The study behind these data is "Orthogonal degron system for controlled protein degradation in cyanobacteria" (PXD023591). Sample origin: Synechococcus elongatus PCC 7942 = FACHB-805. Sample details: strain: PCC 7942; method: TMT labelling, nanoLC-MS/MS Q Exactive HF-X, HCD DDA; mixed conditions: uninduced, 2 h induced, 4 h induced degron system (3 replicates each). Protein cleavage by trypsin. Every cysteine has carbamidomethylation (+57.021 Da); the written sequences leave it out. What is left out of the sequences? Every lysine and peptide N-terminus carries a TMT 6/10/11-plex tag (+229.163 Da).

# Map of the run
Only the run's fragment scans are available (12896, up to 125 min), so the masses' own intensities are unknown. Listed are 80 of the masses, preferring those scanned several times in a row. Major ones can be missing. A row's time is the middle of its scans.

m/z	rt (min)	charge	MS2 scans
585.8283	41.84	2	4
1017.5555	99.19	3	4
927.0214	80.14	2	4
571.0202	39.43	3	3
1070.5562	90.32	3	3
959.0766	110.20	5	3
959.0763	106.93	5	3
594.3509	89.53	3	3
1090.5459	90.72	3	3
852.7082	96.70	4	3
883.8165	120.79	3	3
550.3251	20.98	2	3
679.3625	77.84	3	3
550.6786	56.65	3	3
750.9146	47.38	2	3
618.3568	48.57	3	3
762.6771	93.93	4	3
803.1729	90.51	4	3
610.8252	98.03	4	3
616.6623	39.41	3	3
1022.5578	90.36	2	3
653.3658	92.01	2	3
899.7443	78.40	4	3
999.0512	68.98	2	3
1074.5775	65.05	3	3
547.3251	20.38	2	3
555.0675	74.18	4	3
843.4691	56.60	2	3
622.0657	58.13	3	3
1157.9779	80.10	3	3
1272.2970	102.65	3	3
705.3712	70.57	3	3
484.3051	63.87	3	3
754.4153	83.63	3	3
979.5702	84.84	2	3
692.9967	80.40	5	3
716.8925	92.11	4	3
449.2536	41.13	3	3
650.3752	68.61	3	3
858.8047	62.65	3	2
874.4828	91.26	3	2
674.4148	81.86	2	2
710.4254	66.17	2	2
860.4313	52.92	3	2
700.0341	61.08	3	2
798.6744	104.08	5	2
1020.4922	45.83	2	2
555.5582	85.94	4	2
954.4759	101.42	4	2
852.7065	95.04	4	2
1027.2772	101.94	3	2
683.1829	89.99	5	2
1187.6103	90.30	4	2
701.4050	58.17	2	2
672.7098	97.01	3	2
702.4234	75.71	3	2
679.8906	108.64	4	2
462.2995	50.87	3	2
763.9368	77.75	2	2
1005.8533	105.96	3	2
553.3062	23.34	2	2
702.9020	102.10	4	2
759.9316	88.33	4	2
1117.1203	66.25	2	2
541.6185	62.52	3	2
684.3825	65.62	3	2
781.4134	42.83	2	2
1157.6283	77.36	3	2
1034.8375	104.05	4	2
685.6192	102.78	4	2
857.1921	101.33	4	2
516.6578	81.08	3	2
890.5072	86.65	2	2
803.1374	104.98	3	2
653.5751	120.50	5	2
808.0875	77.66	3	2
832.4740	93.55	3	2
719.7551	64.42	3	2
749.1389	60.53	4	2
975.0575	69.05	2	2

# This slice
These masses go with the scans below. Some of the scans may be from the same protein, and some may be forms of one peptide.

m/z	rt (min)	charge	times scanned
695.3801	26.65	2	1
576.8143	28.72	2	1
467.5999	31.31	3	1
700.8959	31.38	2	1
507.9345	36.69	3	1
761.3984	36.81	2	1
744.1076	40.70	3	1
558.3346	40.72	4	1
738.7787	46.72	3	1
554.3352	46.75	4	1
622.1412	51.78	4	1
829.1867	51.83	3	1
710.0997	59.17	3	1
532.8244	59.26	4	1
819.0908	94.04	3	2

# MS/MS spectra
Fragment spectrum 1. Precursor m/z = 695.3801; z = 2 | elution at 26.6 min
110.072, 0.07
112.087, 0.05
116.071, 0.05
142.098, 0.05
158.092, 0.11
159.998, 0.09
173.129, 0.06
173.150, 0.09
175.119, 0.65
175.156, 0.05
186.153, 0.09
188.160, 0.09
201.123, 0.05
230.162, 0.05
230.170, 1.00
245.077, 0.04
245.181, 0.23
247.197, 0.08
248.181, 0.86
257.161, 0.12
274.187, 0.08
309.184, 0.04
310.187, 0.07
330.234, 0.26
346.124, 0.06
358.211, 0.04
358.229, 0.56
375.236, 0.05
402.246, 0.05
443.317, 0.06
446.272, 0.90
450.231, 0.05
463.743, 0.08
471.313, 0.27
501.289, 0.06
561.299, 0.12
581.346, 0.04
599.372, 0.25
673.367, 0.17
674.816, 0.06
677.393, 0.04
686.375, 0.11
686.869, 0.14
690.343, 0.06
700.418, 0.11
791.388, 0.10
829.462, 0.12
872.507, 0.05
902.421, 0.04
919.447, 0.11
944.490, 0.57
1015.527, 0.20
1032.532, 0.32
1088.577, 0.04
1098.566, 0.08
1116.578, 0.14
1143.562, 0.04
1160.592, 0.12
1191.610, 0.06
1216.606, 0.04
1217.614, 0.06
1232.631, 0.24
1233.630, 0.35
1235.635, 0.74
Interpreted peaks:
m/z 112.087: immonium R-NH3
m/z 158.092: y1-NH3+
m/z 173.129: internal-TV-CO
m/z 175.119: y1+
m/z 201.123: internal-TV
m/z 230.170: tag ion
m/z 245.077: internal-ED
m/z 257.161: y2-NH3+
m/z 274.187: y2+
m/z 330.234: a1+
m/z 346.124: internal-TED
m/z 358.211: y3-NH3+
m/z 358.229: b1+
m/z 375.236: y3+
m/z 443.317: a2+
m/z 446.272: y4+
m/z 471.313: b2+
m/z 561.299: y5+
m/z 599.372: b3+
m/z 686.375: parent-H2O++
m/z 686.869: parent-NH3++
m/z 690.343: y6+
m/z 700.418: b4+
m/z 791.388: y7+
m/z 829.462: b5+
m/z 902.421: y8-NH3+
m/z 919.447: y8+
m/z 944.490: b6+
m/z 1015.527: b7+
m/z 1032.532: y9+
m/z 1088.577: a8+
m/z 1098.566: b8-H2O+
m/z 1116.578: b8+
ID: QLQTEDATVR (very strong)
From: Small ribosomal subunit protein bS1 (rpsA, P46228)

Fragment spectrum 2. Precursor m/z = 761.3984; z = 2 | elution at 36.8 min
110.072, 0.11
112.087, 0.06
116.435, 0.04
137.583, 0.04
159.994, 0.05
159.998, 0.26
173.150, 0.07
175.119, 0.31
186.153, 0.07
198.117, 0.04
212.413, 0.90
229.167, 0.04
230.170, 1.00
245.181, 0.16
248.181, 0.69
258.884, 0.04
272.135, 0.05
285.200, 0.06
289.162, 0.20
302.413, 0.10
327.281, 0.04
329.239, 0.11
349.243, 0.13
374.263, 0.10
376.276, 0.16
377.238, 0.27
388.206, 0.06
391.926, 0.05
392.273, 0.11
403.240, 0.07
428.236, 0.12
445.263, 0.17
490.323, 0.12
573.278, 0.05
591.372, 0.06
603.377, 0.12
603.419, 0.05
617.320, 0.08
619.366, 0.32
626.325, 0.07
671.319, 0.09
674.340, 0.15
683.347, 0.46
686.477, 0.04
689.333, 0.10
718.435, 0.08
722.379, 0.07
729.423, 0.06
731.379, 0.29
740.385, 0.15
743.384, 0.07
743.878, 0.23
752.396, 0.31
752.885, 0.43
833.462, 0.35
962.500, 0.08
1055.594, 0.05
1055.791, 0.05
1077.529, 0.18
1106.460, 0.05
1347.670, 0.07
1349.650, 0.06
Interpreted peaks:
m/z 112.087: immonium R-NH3
m/z 175.119: y1+
m/z 230.170: tag ion
m/z 272.135: y2-NH3+
m/z 289.162: y2+
m/z 349.243: a1+
m/z 377.238: b1+
m/z 428.236: y3-NH3+
m/z 445.263: y3+
m/z 490.323: b2+
m/z 573.278: y9++
m/z 591.372: a3+
m/z 617.320: b8++
m/z 619.366: b3+
m/z 671.319: y5-H2O+
m/z 674.340: b9++
m/z 689.333: y5+
m/z 718.435: b4+
m/z 752.396: parent-H2O++
m/z 752.885: parent-NH3++
m/z 833.462: b5+
m/z 962.500: b6+
m/z 1077.529: b7+
m/z 1347.670: b9+
ID: FLEVDEDRNR (very strong)
From: Small ribosomal subunit protein bS1 (rpsA, P46228)

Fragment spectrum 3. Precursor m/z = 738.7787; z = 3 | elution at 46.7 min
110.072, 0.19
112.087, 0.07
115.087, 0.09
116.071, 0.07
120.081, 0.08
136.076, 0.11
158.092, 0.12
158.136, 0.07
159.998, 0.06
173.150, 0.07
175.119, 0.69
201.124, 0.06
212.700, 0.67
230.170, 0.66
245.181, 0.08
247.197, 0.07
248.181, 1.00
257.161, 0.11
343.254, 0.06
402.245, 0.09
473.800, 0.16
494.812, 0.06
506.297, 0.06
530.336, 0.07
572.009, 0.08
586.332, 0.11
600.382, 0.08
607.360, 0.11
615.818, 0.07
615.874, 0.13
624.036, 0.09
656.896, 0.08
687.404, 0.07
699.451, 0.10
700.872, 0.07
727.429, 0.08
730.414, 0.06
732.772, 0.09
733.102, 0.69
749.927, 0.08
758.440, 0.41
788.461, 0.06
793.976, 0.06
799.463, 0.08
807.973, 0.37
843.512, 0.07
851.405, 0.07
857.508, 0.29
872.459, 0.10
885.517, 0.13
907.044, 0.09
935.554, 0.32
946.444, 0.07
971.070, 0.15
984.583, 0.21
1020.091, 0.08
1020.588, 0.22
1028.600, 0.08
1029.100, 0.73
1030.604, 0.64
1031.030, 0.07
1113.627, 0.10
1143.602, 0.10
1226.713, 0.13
Interpreted peaks:
m/z 112.087: immonium R-NH3
m/z 158.092: y1-NH3+
m/z 175.119: y1+
m/z 230.170: tag ion
m/z 257.161: y2-NH3+
m/z 402.245: y4+
m/z 494.812: b4++
m/z 600.382: y6+
m/z 607.360: b6-NH3++
m/z 615.874: b6++
m/z 656.896: b7-NH3++
m/z 699.451: y7+
m/z 732.772: parent-H2O+++
m/z 733.102: parent-NH3+++
m/z 749.927: b9-NH3++
m/z 758.440: b9++
m/z 799.463: b10-NH3++
m/z 807.973: b10++
m/z 857.508: b11++
m/z 885.517: y9+
m/z 907.044: b12++
m/z 935.554: b13++
m/z 971.070: b14++
m/z 984.583: y10+
m/z 1113.627: y11+
m/z 1226.713: y12+
ID: KMNRLEVGEVVVGAVR (very strong)
From: Small ribosomal subunit protein bS1 (rpsA, P46228)

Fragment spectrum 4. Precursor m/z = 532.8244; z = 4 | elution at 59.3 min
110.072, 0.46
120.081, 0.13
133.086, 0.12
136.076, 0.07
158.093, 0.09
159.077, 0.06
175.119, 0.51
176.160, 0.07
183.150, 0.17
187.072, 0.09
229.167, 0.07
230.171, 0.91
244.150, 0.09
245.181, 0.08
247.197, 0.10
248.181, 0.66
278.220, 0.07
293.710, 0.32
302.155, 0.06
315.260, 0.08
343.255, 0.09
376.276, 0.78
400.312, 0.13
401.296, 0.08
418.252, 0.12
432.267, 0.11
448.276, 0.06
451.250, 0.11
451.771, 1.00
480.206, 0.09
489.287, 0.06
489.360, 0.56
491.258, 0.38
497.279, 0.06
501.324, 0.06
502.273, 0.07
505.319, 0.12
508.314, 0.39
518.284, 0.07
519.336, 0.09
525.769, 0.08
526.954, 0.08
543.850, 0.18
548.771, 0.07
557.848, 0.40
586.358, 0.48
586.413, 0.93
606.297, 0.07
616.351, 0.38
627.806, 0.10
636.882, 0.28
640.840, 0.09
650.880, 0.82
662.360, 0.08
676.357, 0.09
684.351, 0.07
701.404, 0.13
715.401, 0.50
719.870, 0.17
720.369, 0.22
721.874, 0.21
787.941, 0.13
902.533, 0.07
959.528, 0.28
Interpreted peaks:
m/z 159.077: internal-GE-CO
m/z 187.072: internal-GE
m/z 230.171: tag ion
m/z 245.181: y2++
m/z 293.710: y3++
m/z 376.276: y1+
m/z 451.771: b4++
m/z 489.360: y2+
m/z 508.314: b5++
m/z 557.848: b6++
m/z 586.358: b7++
m/z 586.413: y3+
m/z 650.880: b8++
m/z 715.401: b9++
m/z 902.533: b4+
ID: AKEDLVGEELPLK (very strong)
From: Small ribosomal subunit protein bS1 (rpsA, P46228)

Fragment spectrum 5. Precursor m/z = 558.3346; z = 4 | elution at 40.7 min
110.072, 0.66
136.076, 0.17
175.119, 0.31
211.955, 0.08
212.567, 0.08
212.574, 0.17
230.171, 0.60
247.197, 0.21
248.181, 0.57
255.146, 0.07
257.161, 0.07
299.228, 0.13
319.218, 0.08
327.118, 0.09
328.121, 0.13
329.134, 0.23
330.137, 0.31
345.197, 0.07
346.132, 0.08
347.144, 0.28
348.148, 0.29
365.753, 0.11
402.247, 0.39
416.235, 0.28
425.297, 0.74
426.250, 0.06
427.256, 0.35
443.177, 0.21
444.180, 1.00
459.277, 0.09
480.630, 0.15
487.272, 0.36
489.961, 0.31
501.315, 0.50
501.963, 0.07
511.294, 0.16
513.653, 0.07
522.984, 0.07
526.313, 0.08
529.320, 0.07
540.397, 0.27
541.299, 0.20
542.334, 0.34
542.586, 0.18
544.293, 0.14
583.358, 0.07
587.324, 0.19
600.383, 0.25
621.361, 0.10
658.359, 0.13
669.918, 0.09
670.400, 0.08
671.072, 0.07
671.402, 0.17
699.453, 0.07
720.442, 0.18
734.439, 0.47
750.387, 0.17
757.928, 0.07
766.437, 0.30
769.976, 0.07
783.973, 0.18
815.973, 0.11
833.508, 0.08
Compared with scan 3, the neutral mass is about 16.00 Da heavier. Recurring here: scan 3's y1+, y4+, y6+ and y7+. Shifted by that mass, divided by the ion's charge: scan 3's b9++ to 766.437, b10++ to 815.973.
Interpreted peaks:
m/z 175.119: y1+
m/z 230.171: tag ion
m/z 257.161: y2-NH3+
m/z 402.247: y4+
m/z 501.315: y5+
m/z 511.294: b9+++
m/z 542.334: parent-CH4SO++++
m/z 542.586: parent-CH4SO++++ isotope
m/z 583.358: y6-NH3+
m/z 600.383: y6+
m/z 699.453: y7+
m/z 757.928: b9-NH3++
m/z 766.437: b9++
m/z 815.973: b10++
ID: KM(ox)NRLEVGEVVVGAVR (strong)
From: Small ribosomal subunit protein bS1 (rpsA, P46228)

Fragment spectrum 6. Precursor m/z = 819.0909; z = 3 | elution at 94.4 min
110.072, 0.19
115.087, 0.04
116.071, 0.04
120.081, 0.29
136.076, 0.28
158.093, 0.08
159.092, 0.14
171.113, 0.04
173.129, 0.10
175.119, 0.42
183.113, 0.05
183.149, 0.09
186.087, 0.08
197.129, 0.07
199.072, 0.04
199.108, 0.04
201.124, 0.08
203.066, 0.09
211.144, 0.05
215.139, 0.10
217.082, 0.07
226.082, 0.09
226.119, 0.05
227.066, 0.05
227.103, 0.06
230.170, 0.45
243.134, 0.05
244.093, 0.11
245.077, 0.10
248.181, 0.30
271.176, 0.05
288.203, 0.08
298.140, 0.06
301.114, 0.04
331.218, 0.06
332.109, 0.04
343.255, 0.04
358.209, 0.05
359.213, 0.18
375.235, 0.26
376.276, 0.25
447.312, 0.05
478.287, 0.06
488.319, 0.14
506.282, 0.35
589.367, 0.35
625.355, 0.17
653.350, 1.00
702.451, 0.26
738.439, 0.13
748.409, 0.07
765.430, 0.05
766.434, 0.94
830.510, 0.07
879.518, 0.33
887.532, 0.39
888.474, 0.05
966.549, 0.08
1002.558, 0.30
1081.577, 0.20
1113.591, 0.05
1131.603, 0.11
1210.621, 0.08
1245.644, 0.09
Interpreted peaks:
m/z 120.081: immonium F
m/z 158.093: y1-NH3+
m/z 173.129: internal-LS-CO
m/z 175.119: y1+
m/z 183.113: internal-LS-H2O
m/z 186.087: internal-GQ
m/z 197.129: internal-LT-H2O
m/z 201.124: internal-LS
m/z 203.066: internal-SD
m/z 215.139: internal-LT
m/z 217.082: internal-DE-CO
m/z 226.082: internal-EN-H2O
m/z 227.066: internal-DE-H2O
m/z 230.170: tag ion
m/z 244.093: internal-EN
m/z 245.077: internal-DE
m/z 271.176: y2-NH3+
m/z 288.203: y2+
m/z 301.114: internal-DGQ
m/z 331.218: a1+
m/z 332.109: internal-SDE
m/z 358.209: y3-NH3+
m/z 359.213: b1+
m/z 375.235: y3+
m/z 478.287: a2+
m/z 488.319: y4+
m/z 506.282: b2+
m/z 589.367: y5+
m/z 625.355: a3+
m/z 653.350: b3+
m/z 702.451: y6+
m/z 738.439: a4+
m/z 766.434: b4+
m/z 830.510: y7+
m/z 879.518: b5+
m/z 887.532: y8+
m/z 966.549: b6+
m/z 1002.558: y9+
m/z 1081.577: b7+
m/z 1113.591: y10-H2O+
m/z 1131.603: y10+
m/z 1210.621: b8+
m/z 1245.644: y11+
ID: EFFILSDENEDGQLTLSIR (very strong)
From: Small ribosomal subunit protein bS1 (rpsA, P46228)

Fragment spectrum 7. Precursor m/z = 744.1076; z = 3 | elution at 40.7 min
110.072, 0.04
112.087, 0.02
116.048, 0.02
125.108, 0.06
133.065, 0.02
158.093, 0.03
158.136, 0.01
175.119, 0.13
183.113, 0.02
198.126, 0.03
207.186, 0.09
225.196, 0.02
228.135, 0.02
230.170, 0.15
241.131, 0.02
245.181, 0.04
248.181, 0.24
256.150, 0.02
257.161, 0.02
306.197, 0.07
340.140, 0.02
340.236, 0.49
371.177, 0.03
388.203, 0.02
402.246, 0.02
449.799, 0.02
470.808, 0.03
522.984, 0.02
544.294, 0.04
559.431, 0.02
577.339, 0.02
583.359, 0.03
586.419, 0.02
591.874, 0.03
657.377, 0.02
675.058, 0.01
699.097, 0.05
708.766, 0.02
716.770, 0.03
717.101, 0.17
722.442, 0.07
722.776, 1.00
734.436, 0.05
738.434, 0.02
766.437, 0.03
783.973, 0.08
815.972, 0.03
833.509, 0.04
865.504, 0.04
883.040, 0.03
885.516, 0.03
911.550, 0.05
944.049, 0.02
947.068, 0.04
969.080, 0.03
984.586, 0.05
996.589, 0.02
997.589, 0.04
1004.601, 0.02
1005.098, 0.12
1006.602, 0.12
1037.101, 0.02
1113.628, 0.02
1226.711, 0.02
The same neutral mass as scan 5, at another charge and at about the same time. Recurring here: scan 5's b9++, b10++, y1+ and y4+.
Interpreted peaks:
m/z 112.087: immonium R-NH3
m/z 158.093: y1-NH3+
m/z 175.119: y1+
m/z 230.170: tag ion
m/z 257.161: y2-NH3+
m/z 402.246: y4+
m/z 559.431: a1+
m/z 583.359: y6-NH3+
m/z 722.776: parent-CH4SO+++
m/z 738.434: parent-NH3+++
m/z 766.437: b9++
m/z 815.972: b10++
m/z 865.504: b11++
m/z 885.516: y9+
m/z 984.586: y10+
m/z 1004.601: b4+
m/z 1113.628: y11+
m/z 1226.711: y12+
ID: KM(ox)NRLEVGEVVVGAVR (strong)
From: Small ribosomal subunit protein bS1 (rpsA, P46228)

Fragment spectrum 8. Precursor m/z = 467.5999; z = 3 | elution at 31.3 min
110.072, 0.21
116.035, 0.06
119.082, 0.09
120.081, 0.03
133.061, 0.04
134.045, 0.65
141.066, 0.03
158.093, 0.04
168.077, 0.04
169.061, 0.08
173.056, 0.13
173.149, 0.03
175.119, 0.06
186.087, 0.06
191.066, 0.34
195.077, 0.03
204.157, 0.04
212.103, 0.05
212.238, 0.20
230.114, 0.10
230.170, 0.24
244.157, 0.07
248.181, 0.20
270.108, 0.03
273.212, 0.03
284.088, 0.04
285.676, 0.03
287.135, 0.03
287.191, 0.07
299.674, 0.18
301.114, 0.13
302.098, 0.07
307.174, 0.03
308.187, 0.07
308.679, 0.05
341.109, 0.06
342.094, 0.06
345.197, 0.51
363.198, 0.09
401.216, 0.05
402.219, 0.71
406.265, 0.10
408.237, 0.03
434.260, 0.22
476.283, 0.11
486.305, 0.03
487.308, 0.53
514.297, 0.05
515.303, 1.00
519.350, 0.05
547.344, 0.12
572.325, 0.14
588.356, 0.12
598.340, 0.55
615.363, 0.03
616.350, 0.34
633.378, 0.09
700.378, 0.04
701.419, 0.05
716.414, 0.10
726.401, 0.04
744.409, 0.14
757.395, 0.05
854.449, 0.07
Interpreted peaks:
m/z 110.072: immonium H
m/z 120.081: immonium F
m/z 158.093: y1-NH3+
m/z 175.119: y1+
m/z 230.170: tag ion
m/z 287.191: b1+
m/z 307.174: y5++
m/z 363.198: y3+
m/z 406.265: a2+
m/z 434.260: b2+
m/z 476.283: y4+
m/z 519.350: a3+
m/z 547.344: b3+
m/z 700.378: y6+
m/z 701.419: b5+
m/z 757.395: y7+
m/z 854.449: y8+
ID: GFIPGSHISTR (strong)
From: Small ribosomal subunit protein bS1 (rpsA, P46228)

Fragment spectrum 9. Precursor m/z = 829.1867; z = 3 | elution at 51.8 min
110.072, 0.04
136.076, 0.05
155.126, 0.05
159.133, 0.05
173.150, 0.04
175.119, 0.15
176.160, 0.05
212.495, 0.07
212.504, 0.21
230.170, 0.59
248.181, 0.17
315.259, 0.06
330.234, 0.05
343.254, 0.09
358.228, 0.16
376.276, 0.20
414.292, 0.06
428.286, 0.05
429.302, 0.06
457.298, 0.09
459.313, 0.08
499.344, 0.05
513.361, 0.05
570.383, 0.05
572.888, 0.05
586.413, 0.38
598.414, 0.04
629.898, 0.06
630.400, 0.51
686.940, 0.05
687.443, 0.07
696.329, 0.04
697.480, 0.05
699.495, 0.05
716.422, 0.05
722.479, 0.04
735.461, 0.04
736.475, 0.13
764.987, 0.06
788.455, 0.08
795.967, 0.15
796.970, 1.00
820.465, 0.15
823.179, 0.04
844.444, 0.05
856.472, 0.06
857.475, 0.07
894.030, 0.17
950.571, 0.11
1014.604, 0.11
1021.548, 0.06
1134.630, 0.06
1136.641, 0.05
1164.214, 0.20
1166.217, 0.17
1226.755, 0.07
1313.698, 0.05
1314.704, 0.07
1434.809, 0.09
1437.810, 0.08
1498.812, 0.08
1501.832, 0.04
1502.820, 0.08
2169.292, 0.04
Compared with scan 4, the neutral mass is about 357.27 Da heavier. Recurring here: scan 4's y1+ and y3+. Moved by the same mass, divided by the ion's charge: that scan's b4++ to 630.400 (b5++ here), b5++ to 686.940 (b6++ here), b6++ to 736.475 (b7++ here), b7++ to 764.987 (b8++ here), b9++ to 894.030 (b10++ here).
Interpreted peaks:
m/z 230.170: tag ion
m/z 376.276: y1+
m/z 572.888: b4++
m/z 586.413: y3+
m/z 630.400: b5++
m/z 686.940: b6++
m/z 687.443: b6++ isotope
m/z 699.495: y4+
m/z 736.475: b7++
m/z 764.987: b8++
m/z 823.179: parent-H2O+++
m/z 894.030: b10++
m/z 950.571: b11++
m/z 1014.604: y7+
m/z 1226.755: y9+
ID: KAKEDLVGEELPLK (very strong)
From: Small ribosomal subunit protein bS1 (rpsA, P46228)

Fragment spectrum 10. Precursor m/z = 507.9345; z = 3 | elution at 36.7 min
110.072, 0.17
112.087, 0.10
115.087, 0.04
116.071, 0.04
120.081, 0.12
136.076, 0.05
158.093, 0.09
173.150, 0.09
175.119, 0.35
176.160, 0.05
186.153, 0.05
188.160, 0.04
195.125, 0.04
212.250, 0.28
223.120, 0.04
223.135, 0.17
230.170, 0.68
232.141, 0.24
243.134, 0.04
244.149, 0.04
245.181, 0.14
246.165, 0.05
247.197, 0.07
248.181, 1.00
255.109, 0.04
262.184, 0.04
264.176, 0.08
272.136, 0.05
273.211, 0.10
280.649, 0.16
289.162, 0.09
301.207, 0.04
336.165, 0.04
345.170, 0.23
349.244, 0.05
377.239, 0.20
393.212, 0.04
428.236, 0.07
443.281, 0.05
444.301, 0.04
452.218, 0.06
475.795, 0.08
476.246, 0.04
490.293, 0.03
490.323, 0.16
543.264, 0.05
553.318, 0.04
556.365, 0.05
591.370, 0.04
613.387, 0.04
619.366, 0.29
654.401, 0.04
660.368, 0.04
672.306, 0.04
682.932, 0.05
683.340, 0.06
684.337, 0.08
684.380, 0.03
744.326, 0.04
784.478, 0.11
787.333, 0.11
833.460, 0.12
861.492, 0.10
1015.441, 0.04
The same neutral mass as scan 2, in a different charge state and at about the same time. Recurring here: scan 2's b1+, b2+, b3+, b5+, y1+ and y2+.
Interpreted peaks:
m/z 112.087: immonium R-NH3
m/z 120.081: immonium F
m/z 158.093: y1-NH3+
m/z 175.119: y1+
m/z 223.135: y3++
m/z 230.170: tag ion
m/z 272.136: y2-NH3+
m/z 280.649: y4++
m/z 289.162: y2+
m/z 336.165: y5-H2O++
m/z 345.170: y5++
m/z 349.244: a1+
m/z 377.239: b1+
m/z 428.236: y3-NH3+
m/z 452.218: y7++
m/z 490.323: b2+
m/z 543.264: y4-NH3+
m/z 591.370: a3+
m/z 619.366: b3+
m/z 672.306: y5-NH3+
m/z 787.333: y6-NH3+
m/z 833.460: b5+
m/z 1015.441: y8-NH3+
ID: FLEVDEDRNR (very strong)
From: Small ribosomal subunit protein bS1 (rpsA, P46228)

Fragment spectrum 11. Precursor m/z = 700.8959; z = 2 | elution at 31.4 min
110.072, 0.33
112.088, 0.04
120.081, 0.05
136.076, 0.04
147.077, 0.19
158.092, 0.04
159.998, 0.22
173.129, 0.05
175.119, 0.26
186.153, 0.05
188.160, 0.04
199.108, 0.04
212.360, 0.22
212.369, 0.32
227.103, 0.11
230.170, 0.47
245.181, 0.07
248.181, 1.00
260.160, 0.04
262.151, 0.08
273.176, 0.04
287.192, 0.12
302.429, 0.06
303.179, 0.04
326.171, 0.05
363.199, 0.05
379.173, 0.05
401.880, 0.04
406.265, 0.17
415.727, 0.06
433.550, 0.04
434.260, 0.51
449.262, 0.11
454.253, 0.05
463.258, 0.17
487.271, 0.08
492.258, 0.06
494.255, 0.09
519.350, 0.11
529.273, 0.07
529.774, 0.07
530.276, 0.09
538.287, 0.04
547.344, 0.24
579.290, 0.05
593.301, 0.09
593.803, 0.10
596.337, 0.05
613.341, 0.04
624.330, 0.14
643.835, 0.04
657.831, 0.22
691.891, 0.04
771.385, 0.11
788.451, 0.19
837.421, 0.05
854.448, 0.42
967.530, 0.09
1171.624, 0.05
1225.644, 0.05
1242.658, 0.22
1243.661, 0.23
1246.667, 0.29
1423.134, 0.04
Same neutral mass as scan 8, in a different charge state and at about the same time. The peaks in common include that scan's b1+, b2+, b3+, y1+, y3+ and y8+.
Interpreted peaks:
m/z 110.072: immonium H
m/z 112.088: immonium R-NH3
m/z 120.081: immonium F
m/z 158.092: y1-NH3+
m/z 175.119: y1+
m/z 230.170: tag ion
m/z 287.192: b1+
m/z 363.199: y3+
m/z 379.173: internal-PGSH
m/z 406.265: a2+
m/z 434.260: b2+
m/z 454.253: b7-H2O++
m/z 463.258: b7++
m/z 492.258: internal-PGSHI
m/z 519.350: a3+
m/z 547.344: b3+
m/z 579.290: internal-PGSHIS
m/z 613.341: y5+
m/z 691.891: parent-H2O++
m/z 788.451: b6+
m/z 837.421: y8-NH3+
m/z 854.448: y8+
m/z 967.530: y9+
ID: GFIPGSHISTR (very strong)
From: Small ribosomal subunit protein bS1 (rpsA, P46228)

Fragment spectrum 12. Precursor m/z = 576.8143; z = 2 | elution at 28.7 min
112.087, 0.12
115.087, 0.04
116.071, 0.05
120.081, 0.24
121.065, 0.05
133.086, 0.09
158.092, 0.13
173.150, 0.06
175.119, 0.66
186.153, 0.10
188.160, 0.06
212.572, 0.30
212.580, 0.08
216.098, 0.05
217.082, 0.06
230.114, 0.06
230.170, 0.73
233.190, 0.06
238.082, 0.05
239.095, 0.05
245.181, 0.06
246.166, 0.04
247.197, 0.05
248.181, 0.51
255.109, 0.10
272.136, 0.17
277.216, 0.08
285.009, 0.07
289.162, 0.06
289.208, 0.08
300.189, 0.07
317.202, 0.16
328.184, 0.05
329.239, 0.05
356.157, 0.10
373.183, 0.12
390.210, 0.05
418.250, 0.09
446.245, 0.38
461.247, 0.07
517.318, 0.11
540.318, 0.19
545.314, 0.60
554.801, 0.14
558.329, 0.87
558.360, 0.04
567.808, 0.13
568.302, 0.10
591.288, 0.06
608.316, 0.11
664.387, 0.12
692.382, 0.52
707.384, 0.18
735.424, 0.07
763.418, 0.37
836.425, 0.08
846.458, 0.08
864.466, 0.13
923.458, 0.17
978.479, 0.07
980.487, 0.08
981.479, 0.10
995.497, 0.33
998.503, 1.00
Interpreted peaks:
m/z 112.087: immonium R-NH3
m/z 120.081: immonium F
m/z 158.092: y1-NH3+
m/z 175.119: y1+
m/z 216.098: internal-TN
m/z 230.170: tag ion
m/z 272.136: y2-NH3+
m/z 289.162: y2+
m/z 289.208: a1+
m/z 317.202: b1+
m/z 373.183: y3-NH3+
m/z 390.210: y3+
m/z 418.250: a2+
m/z 446.245: b2+
m/z 461.247: y4+
m/z 517.318: a3+
m/z 545.314: b3+
m/z 567.808: parent-H2O++
m/z 568.302: parent-NH3++
m/z 591.288: y5-NH3+
m/z 608.316: y5+
m/z 664.387: a4+
m/z 692.382: b4+
m/z 707.384: y6+
m/z 735.424: a5+
m/z 763.418: b5+
m/z 836.425: y7+
m/z 846.458: b6-H2O+
m/z 864.466: b6+
ID: SEVFATNR (very strong)
From: Small ribosomal subunit protein bS1 (rpsA, P46228)

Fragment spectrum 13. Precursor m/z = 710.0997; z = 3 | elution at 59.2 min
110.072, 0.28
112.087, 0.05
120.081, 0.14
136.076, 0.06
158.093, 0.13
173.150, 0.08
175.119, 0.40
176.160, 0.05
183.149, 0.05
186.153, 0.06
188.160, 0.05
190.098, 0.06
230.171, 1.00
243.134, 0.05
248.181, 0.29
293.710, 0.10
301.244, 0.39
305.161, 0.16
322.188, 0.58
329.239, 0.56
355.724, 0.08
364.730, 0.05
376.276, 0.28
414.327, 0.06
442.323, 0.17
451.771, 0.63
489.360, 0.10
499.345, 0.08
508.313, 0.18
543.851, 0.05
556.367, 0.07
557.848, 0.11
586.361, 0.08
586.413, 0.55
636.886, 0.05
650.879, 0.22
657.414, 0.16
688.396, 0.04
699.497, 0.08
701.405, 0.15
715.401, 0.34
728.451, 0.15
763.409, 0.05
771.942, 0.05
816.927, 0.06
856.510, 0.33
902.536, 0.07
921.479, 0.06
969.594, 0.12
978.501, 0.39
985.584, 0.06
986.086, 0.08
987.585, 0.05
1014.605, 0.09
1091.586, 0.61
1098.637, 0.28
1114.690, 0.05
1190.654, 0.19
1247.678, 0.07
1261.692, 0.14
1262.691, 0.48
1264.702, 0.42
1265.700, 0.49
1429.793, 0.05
The same neutral mass as scan 4, in a different charge state and at about the same time. Recurring here: scan 4's b6++, b7++, b8++, b9++, y1+, y2+, y3+ and y3++.
Interpreted peaks:
m/z 230.171: tag ion
m/z 293.710: y3++
m/z 376.276: y1+
m/z 451.771: b4++
m/z 489.360: y2+
m/z 508.313: b5++
m/z 557.848: b6++
m/z 586.361: b7++
m/z 586.413: y3+
m/z 650.879: b8++
m/z 699.497: y4+
m/z 715.401: b9++
m/z 771.942: b10++
m/z 902.536: b4+
m/z 1014.605: y7+
m/z 1114.690: b6+
m/z 1429.793: b9+
ID: AKEDLVGEELPLK (very strong)
From: Small ribosomal subunit protein bS1 (rpsA, P46228)
Another precursor seems to contribute: VLGGTAQLEFR (2+), giving y1+ 175.119, y2+ 322.188, b2+ 442.323, b3+ 499.345, b4+ 556.367, b5+ 657.414, b6+ 728.451, y6+ 763.409, b7+ 856.510, y8+ 921.479, b8+ 969.594, y9+ 978.501, y10+ 1091.586, b9+ 1098.637

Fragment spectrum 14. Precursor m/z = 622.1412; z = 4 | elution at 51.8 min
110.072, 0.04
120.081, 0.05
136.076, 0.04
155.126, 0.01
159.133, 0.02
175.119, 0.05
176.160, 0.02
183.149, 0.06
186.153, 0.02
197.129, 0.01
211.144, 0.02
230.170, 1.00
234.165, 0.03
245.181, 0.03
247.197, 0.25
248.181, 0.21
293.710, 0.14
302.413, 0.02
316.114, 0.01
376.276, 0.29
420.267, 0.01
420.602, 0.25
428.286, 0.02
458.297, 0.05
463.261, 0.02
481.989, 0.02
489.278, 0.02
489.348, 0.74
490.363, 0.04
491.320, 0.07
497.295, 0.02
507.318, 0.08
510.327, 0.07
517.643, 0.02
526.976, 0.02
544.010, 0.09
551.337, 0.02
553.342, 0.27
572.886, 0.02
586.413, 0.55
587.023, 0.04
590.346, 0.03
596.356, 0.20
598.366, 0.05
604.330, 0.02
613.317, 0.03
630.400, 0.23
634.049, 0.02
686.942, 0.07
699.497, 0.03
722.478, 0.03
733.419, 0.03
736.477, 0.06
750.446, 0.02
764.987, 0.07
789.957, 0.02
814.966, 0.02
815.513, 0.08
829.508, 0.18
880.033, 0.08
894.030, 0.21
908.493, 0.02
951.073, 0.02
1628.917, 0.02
The same neutral mass as scan 9, in a different charge state and at about the same time. The peaks in common include scan 9's b5++, b6++, b7++, b8++, b10++, y1+, y3+ and y4+.
Interpreted peaks:
m/z 183.149: internal-LP-CO
m/z 211.144: internal-LP
m/z 230.170: tag ion
m/z 245.181: y2++
m/z 293.710: y3++
m/z 316.114: internal-GEE
m/z 376.276: y1+
m/z 420.602: b5+++
m/z 458.297: b6+++
m/z 491.320: b7+++
m/z 510.327: b8+++
m/z 553.342: b9+++
m/z 572.886: b4++
m/z 586.413: y3+
m/z 596.356: b10+++
m/z 630.400: b5++
m/z 634.049: b11+++
m/z 686.942: b6++
m/z 699.497: y4+
m/z 736.477: b7++
m/z 764.987: b8++
m/z 829.508: b9++
m/z 894.030: b10++
ID: KAKEDLVGEELPLK (very strong)
From: Small ribosomal subunit protein bS1 (rpsA, P46228)

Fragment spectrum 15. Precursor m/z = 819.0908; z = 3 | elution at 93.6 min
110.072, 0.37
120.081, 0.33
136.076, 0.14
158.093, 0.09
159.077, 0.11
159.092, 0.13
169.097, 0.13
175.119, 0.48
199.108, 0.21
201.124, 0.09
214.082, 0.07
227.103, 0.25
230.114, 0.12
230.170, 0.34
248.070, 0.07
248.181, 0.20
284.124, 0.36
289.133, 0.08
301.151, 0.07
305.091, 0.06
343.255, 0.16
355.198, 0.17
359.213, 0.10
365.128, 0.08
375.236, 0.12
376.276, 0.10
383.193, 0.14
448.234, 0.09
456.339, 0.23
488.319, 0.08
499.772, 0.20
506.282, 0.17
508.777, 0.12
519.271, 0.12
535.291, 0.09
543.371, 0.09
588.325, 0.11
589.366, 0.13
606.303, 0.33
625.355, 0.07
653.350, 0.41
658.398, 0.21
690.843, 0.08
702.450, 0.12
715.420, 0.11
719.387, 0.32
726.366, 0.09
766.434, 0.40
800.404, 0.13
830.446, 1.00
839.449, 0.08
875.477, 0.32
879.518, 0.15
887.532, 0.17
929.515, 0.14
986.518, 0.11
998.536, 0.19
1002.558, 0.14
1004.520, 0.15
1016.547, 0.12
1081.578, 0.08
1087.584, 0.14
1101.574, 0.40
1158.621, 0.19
The same precursor as scan 6. The peaks in common include scan 6's b7+, y1+, y3+, y4+, y5+, y6+, y8+ and y9+.
Interpreted peaks:
m/z 120.081: immonium F
m/z 158.093: y1-NH3+
m/z 175.119: y1+
m/z 230.170: tag ion
m/z 359.213: b1+
m/z 375.236: y3+
m/z 488.319: y4+
m/z 506.282: b2+
m/z 589.366: y5+
m/z 625.355: a3+
m/z 653.350: b3+
m/z 702.450: y6+
m/z 766.434: b4+
m/z 879.518: b5+
m/z 887.532: y8+
m/z 1002.558: y9+
m/z 1081.578: b7+
ID: EFFILSDENEDGQLTLSIR (very strong)
From: Small ribosomal subunit protein bS1 (rpsA, P46228)

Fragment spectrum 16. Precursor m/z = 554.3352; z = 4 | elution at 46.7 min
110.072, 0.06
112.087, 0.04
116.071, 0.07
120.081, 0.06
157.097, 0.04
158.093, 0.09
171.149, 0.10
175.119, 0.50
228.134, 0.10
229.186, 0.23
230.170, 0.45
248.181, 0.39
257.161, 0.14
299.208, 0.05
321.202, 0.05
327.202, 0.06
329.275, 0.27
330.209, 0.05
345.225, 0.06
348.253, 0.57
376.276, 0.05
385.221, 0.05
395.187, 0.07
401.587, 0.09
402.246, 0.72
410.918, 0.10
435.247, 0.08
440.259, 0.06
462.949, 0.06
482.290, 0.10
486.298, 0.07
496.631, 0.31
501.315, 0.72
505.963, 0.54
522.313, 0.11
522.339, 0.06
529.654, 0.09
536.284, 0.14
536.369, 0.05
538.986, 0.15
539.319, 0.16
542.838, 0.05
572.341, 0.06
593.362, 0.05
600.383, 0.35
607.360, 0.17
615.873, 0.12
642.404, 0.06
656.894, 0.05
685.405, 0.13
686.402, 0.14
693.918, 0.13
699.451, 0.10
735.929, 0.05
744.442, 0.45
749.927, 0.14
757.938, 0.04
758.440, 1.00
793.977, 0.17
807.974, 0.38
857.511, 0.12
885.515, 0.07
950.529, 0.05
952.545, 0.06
The same neutral mass as scan 3, in a different charge state and at about the same time. Shared peaks include scan 3's b9++, b10++, b11++, y1+, y4+, y6+, y7+ and y9+.
Interpreted peaks:
m/z 112.087: immonium R-NH3
m/z 157.097: internal-VG
m/z 158.093: y1-NH3+
m/z 175.119: y1+
m/z 228.134: internal-VGA
m/z 230.170: tag ion
m/z 257.161: y2-NH3+
m/z 327.202: internal-VVGA
m/z 330.209: b4+++
m/z 345.225: y3+
m/z 385.221: y4-NH3+
m/z 402.246: y4+
m/z 410.918: b6+++
m/z 462.949: b8+++
m/z 486.298: b4-NH3++
m/z 501.315: y5+
m/z 505.963: b9+++
m/z 538.986: b10+++
m/z 539.319: b10+++ isotope
m/z 542.838: b5-NH3++
m/z 600.383: y6+
m/z 607.360: b6-NH3++
m/z 615.873: b6++
m/z 656.894: b7-NH3++
m/z 685.405: b8-NH3++
m/z 693.918: b8++
m/z 699.451: y7+
m/z 749.927: b9-NH3++
m/z 758.440: b9++
m/z 807.974: b10++
m/z 857.511: b11++
m/z 885.515: y9+
ID: KMNRLEVGEVVVGAVR (very strong)
From: Small ribosomal subunit protein bS1 (rpsA, P46228)

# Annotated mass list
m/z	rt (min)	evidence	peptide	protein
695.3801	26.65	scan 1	QLQTEDATVR	rpsA
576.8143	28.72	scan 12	SEVFATNR	rpsA
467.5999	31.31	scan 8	GFIPGSHISTR	rpsA
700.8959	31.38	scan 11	GFIPGSHISTR	rpsA
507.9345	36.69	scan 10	FLEVDEDRNR	rpsA
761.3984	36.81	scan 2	FLEVDEDRNR	rpsA
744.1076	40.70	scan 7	KM(ox)NRLEVGEVVVGAVR	rpsA
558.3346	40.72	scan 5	KM(ox)NRLEVGEVVVGAVR	rpsA
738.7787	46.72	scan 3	KMNRLEVGEVVVGAVR	rpsA
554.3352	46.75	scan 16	KMNRLEVGEVVVGAVR	rpsA
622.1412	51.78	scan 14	KAKEDLVGEELPLK	rpsA
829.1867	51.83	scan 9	KAKEDLVGEELPLK	rpsA
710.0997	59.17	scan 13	AKEDLVGEELPLK	rpsA
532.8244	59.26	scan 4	AKEDLVGEELPLK	rpsA
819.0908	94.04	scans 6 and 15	EFFILSDENEDGQLTLSIR	rpsA

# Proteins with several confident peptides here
- Scans 1, 2, 3, 4, 5, 6, 7, 8, 9, 10, 11, 12, 13, 14, 15 and 16: 8 peptides of Small ribosomal subunit protein bS1 (rpsA, P46228). These scans cover residues 83-101, 114-131, 143-177 and 190-205 of its 307 residues.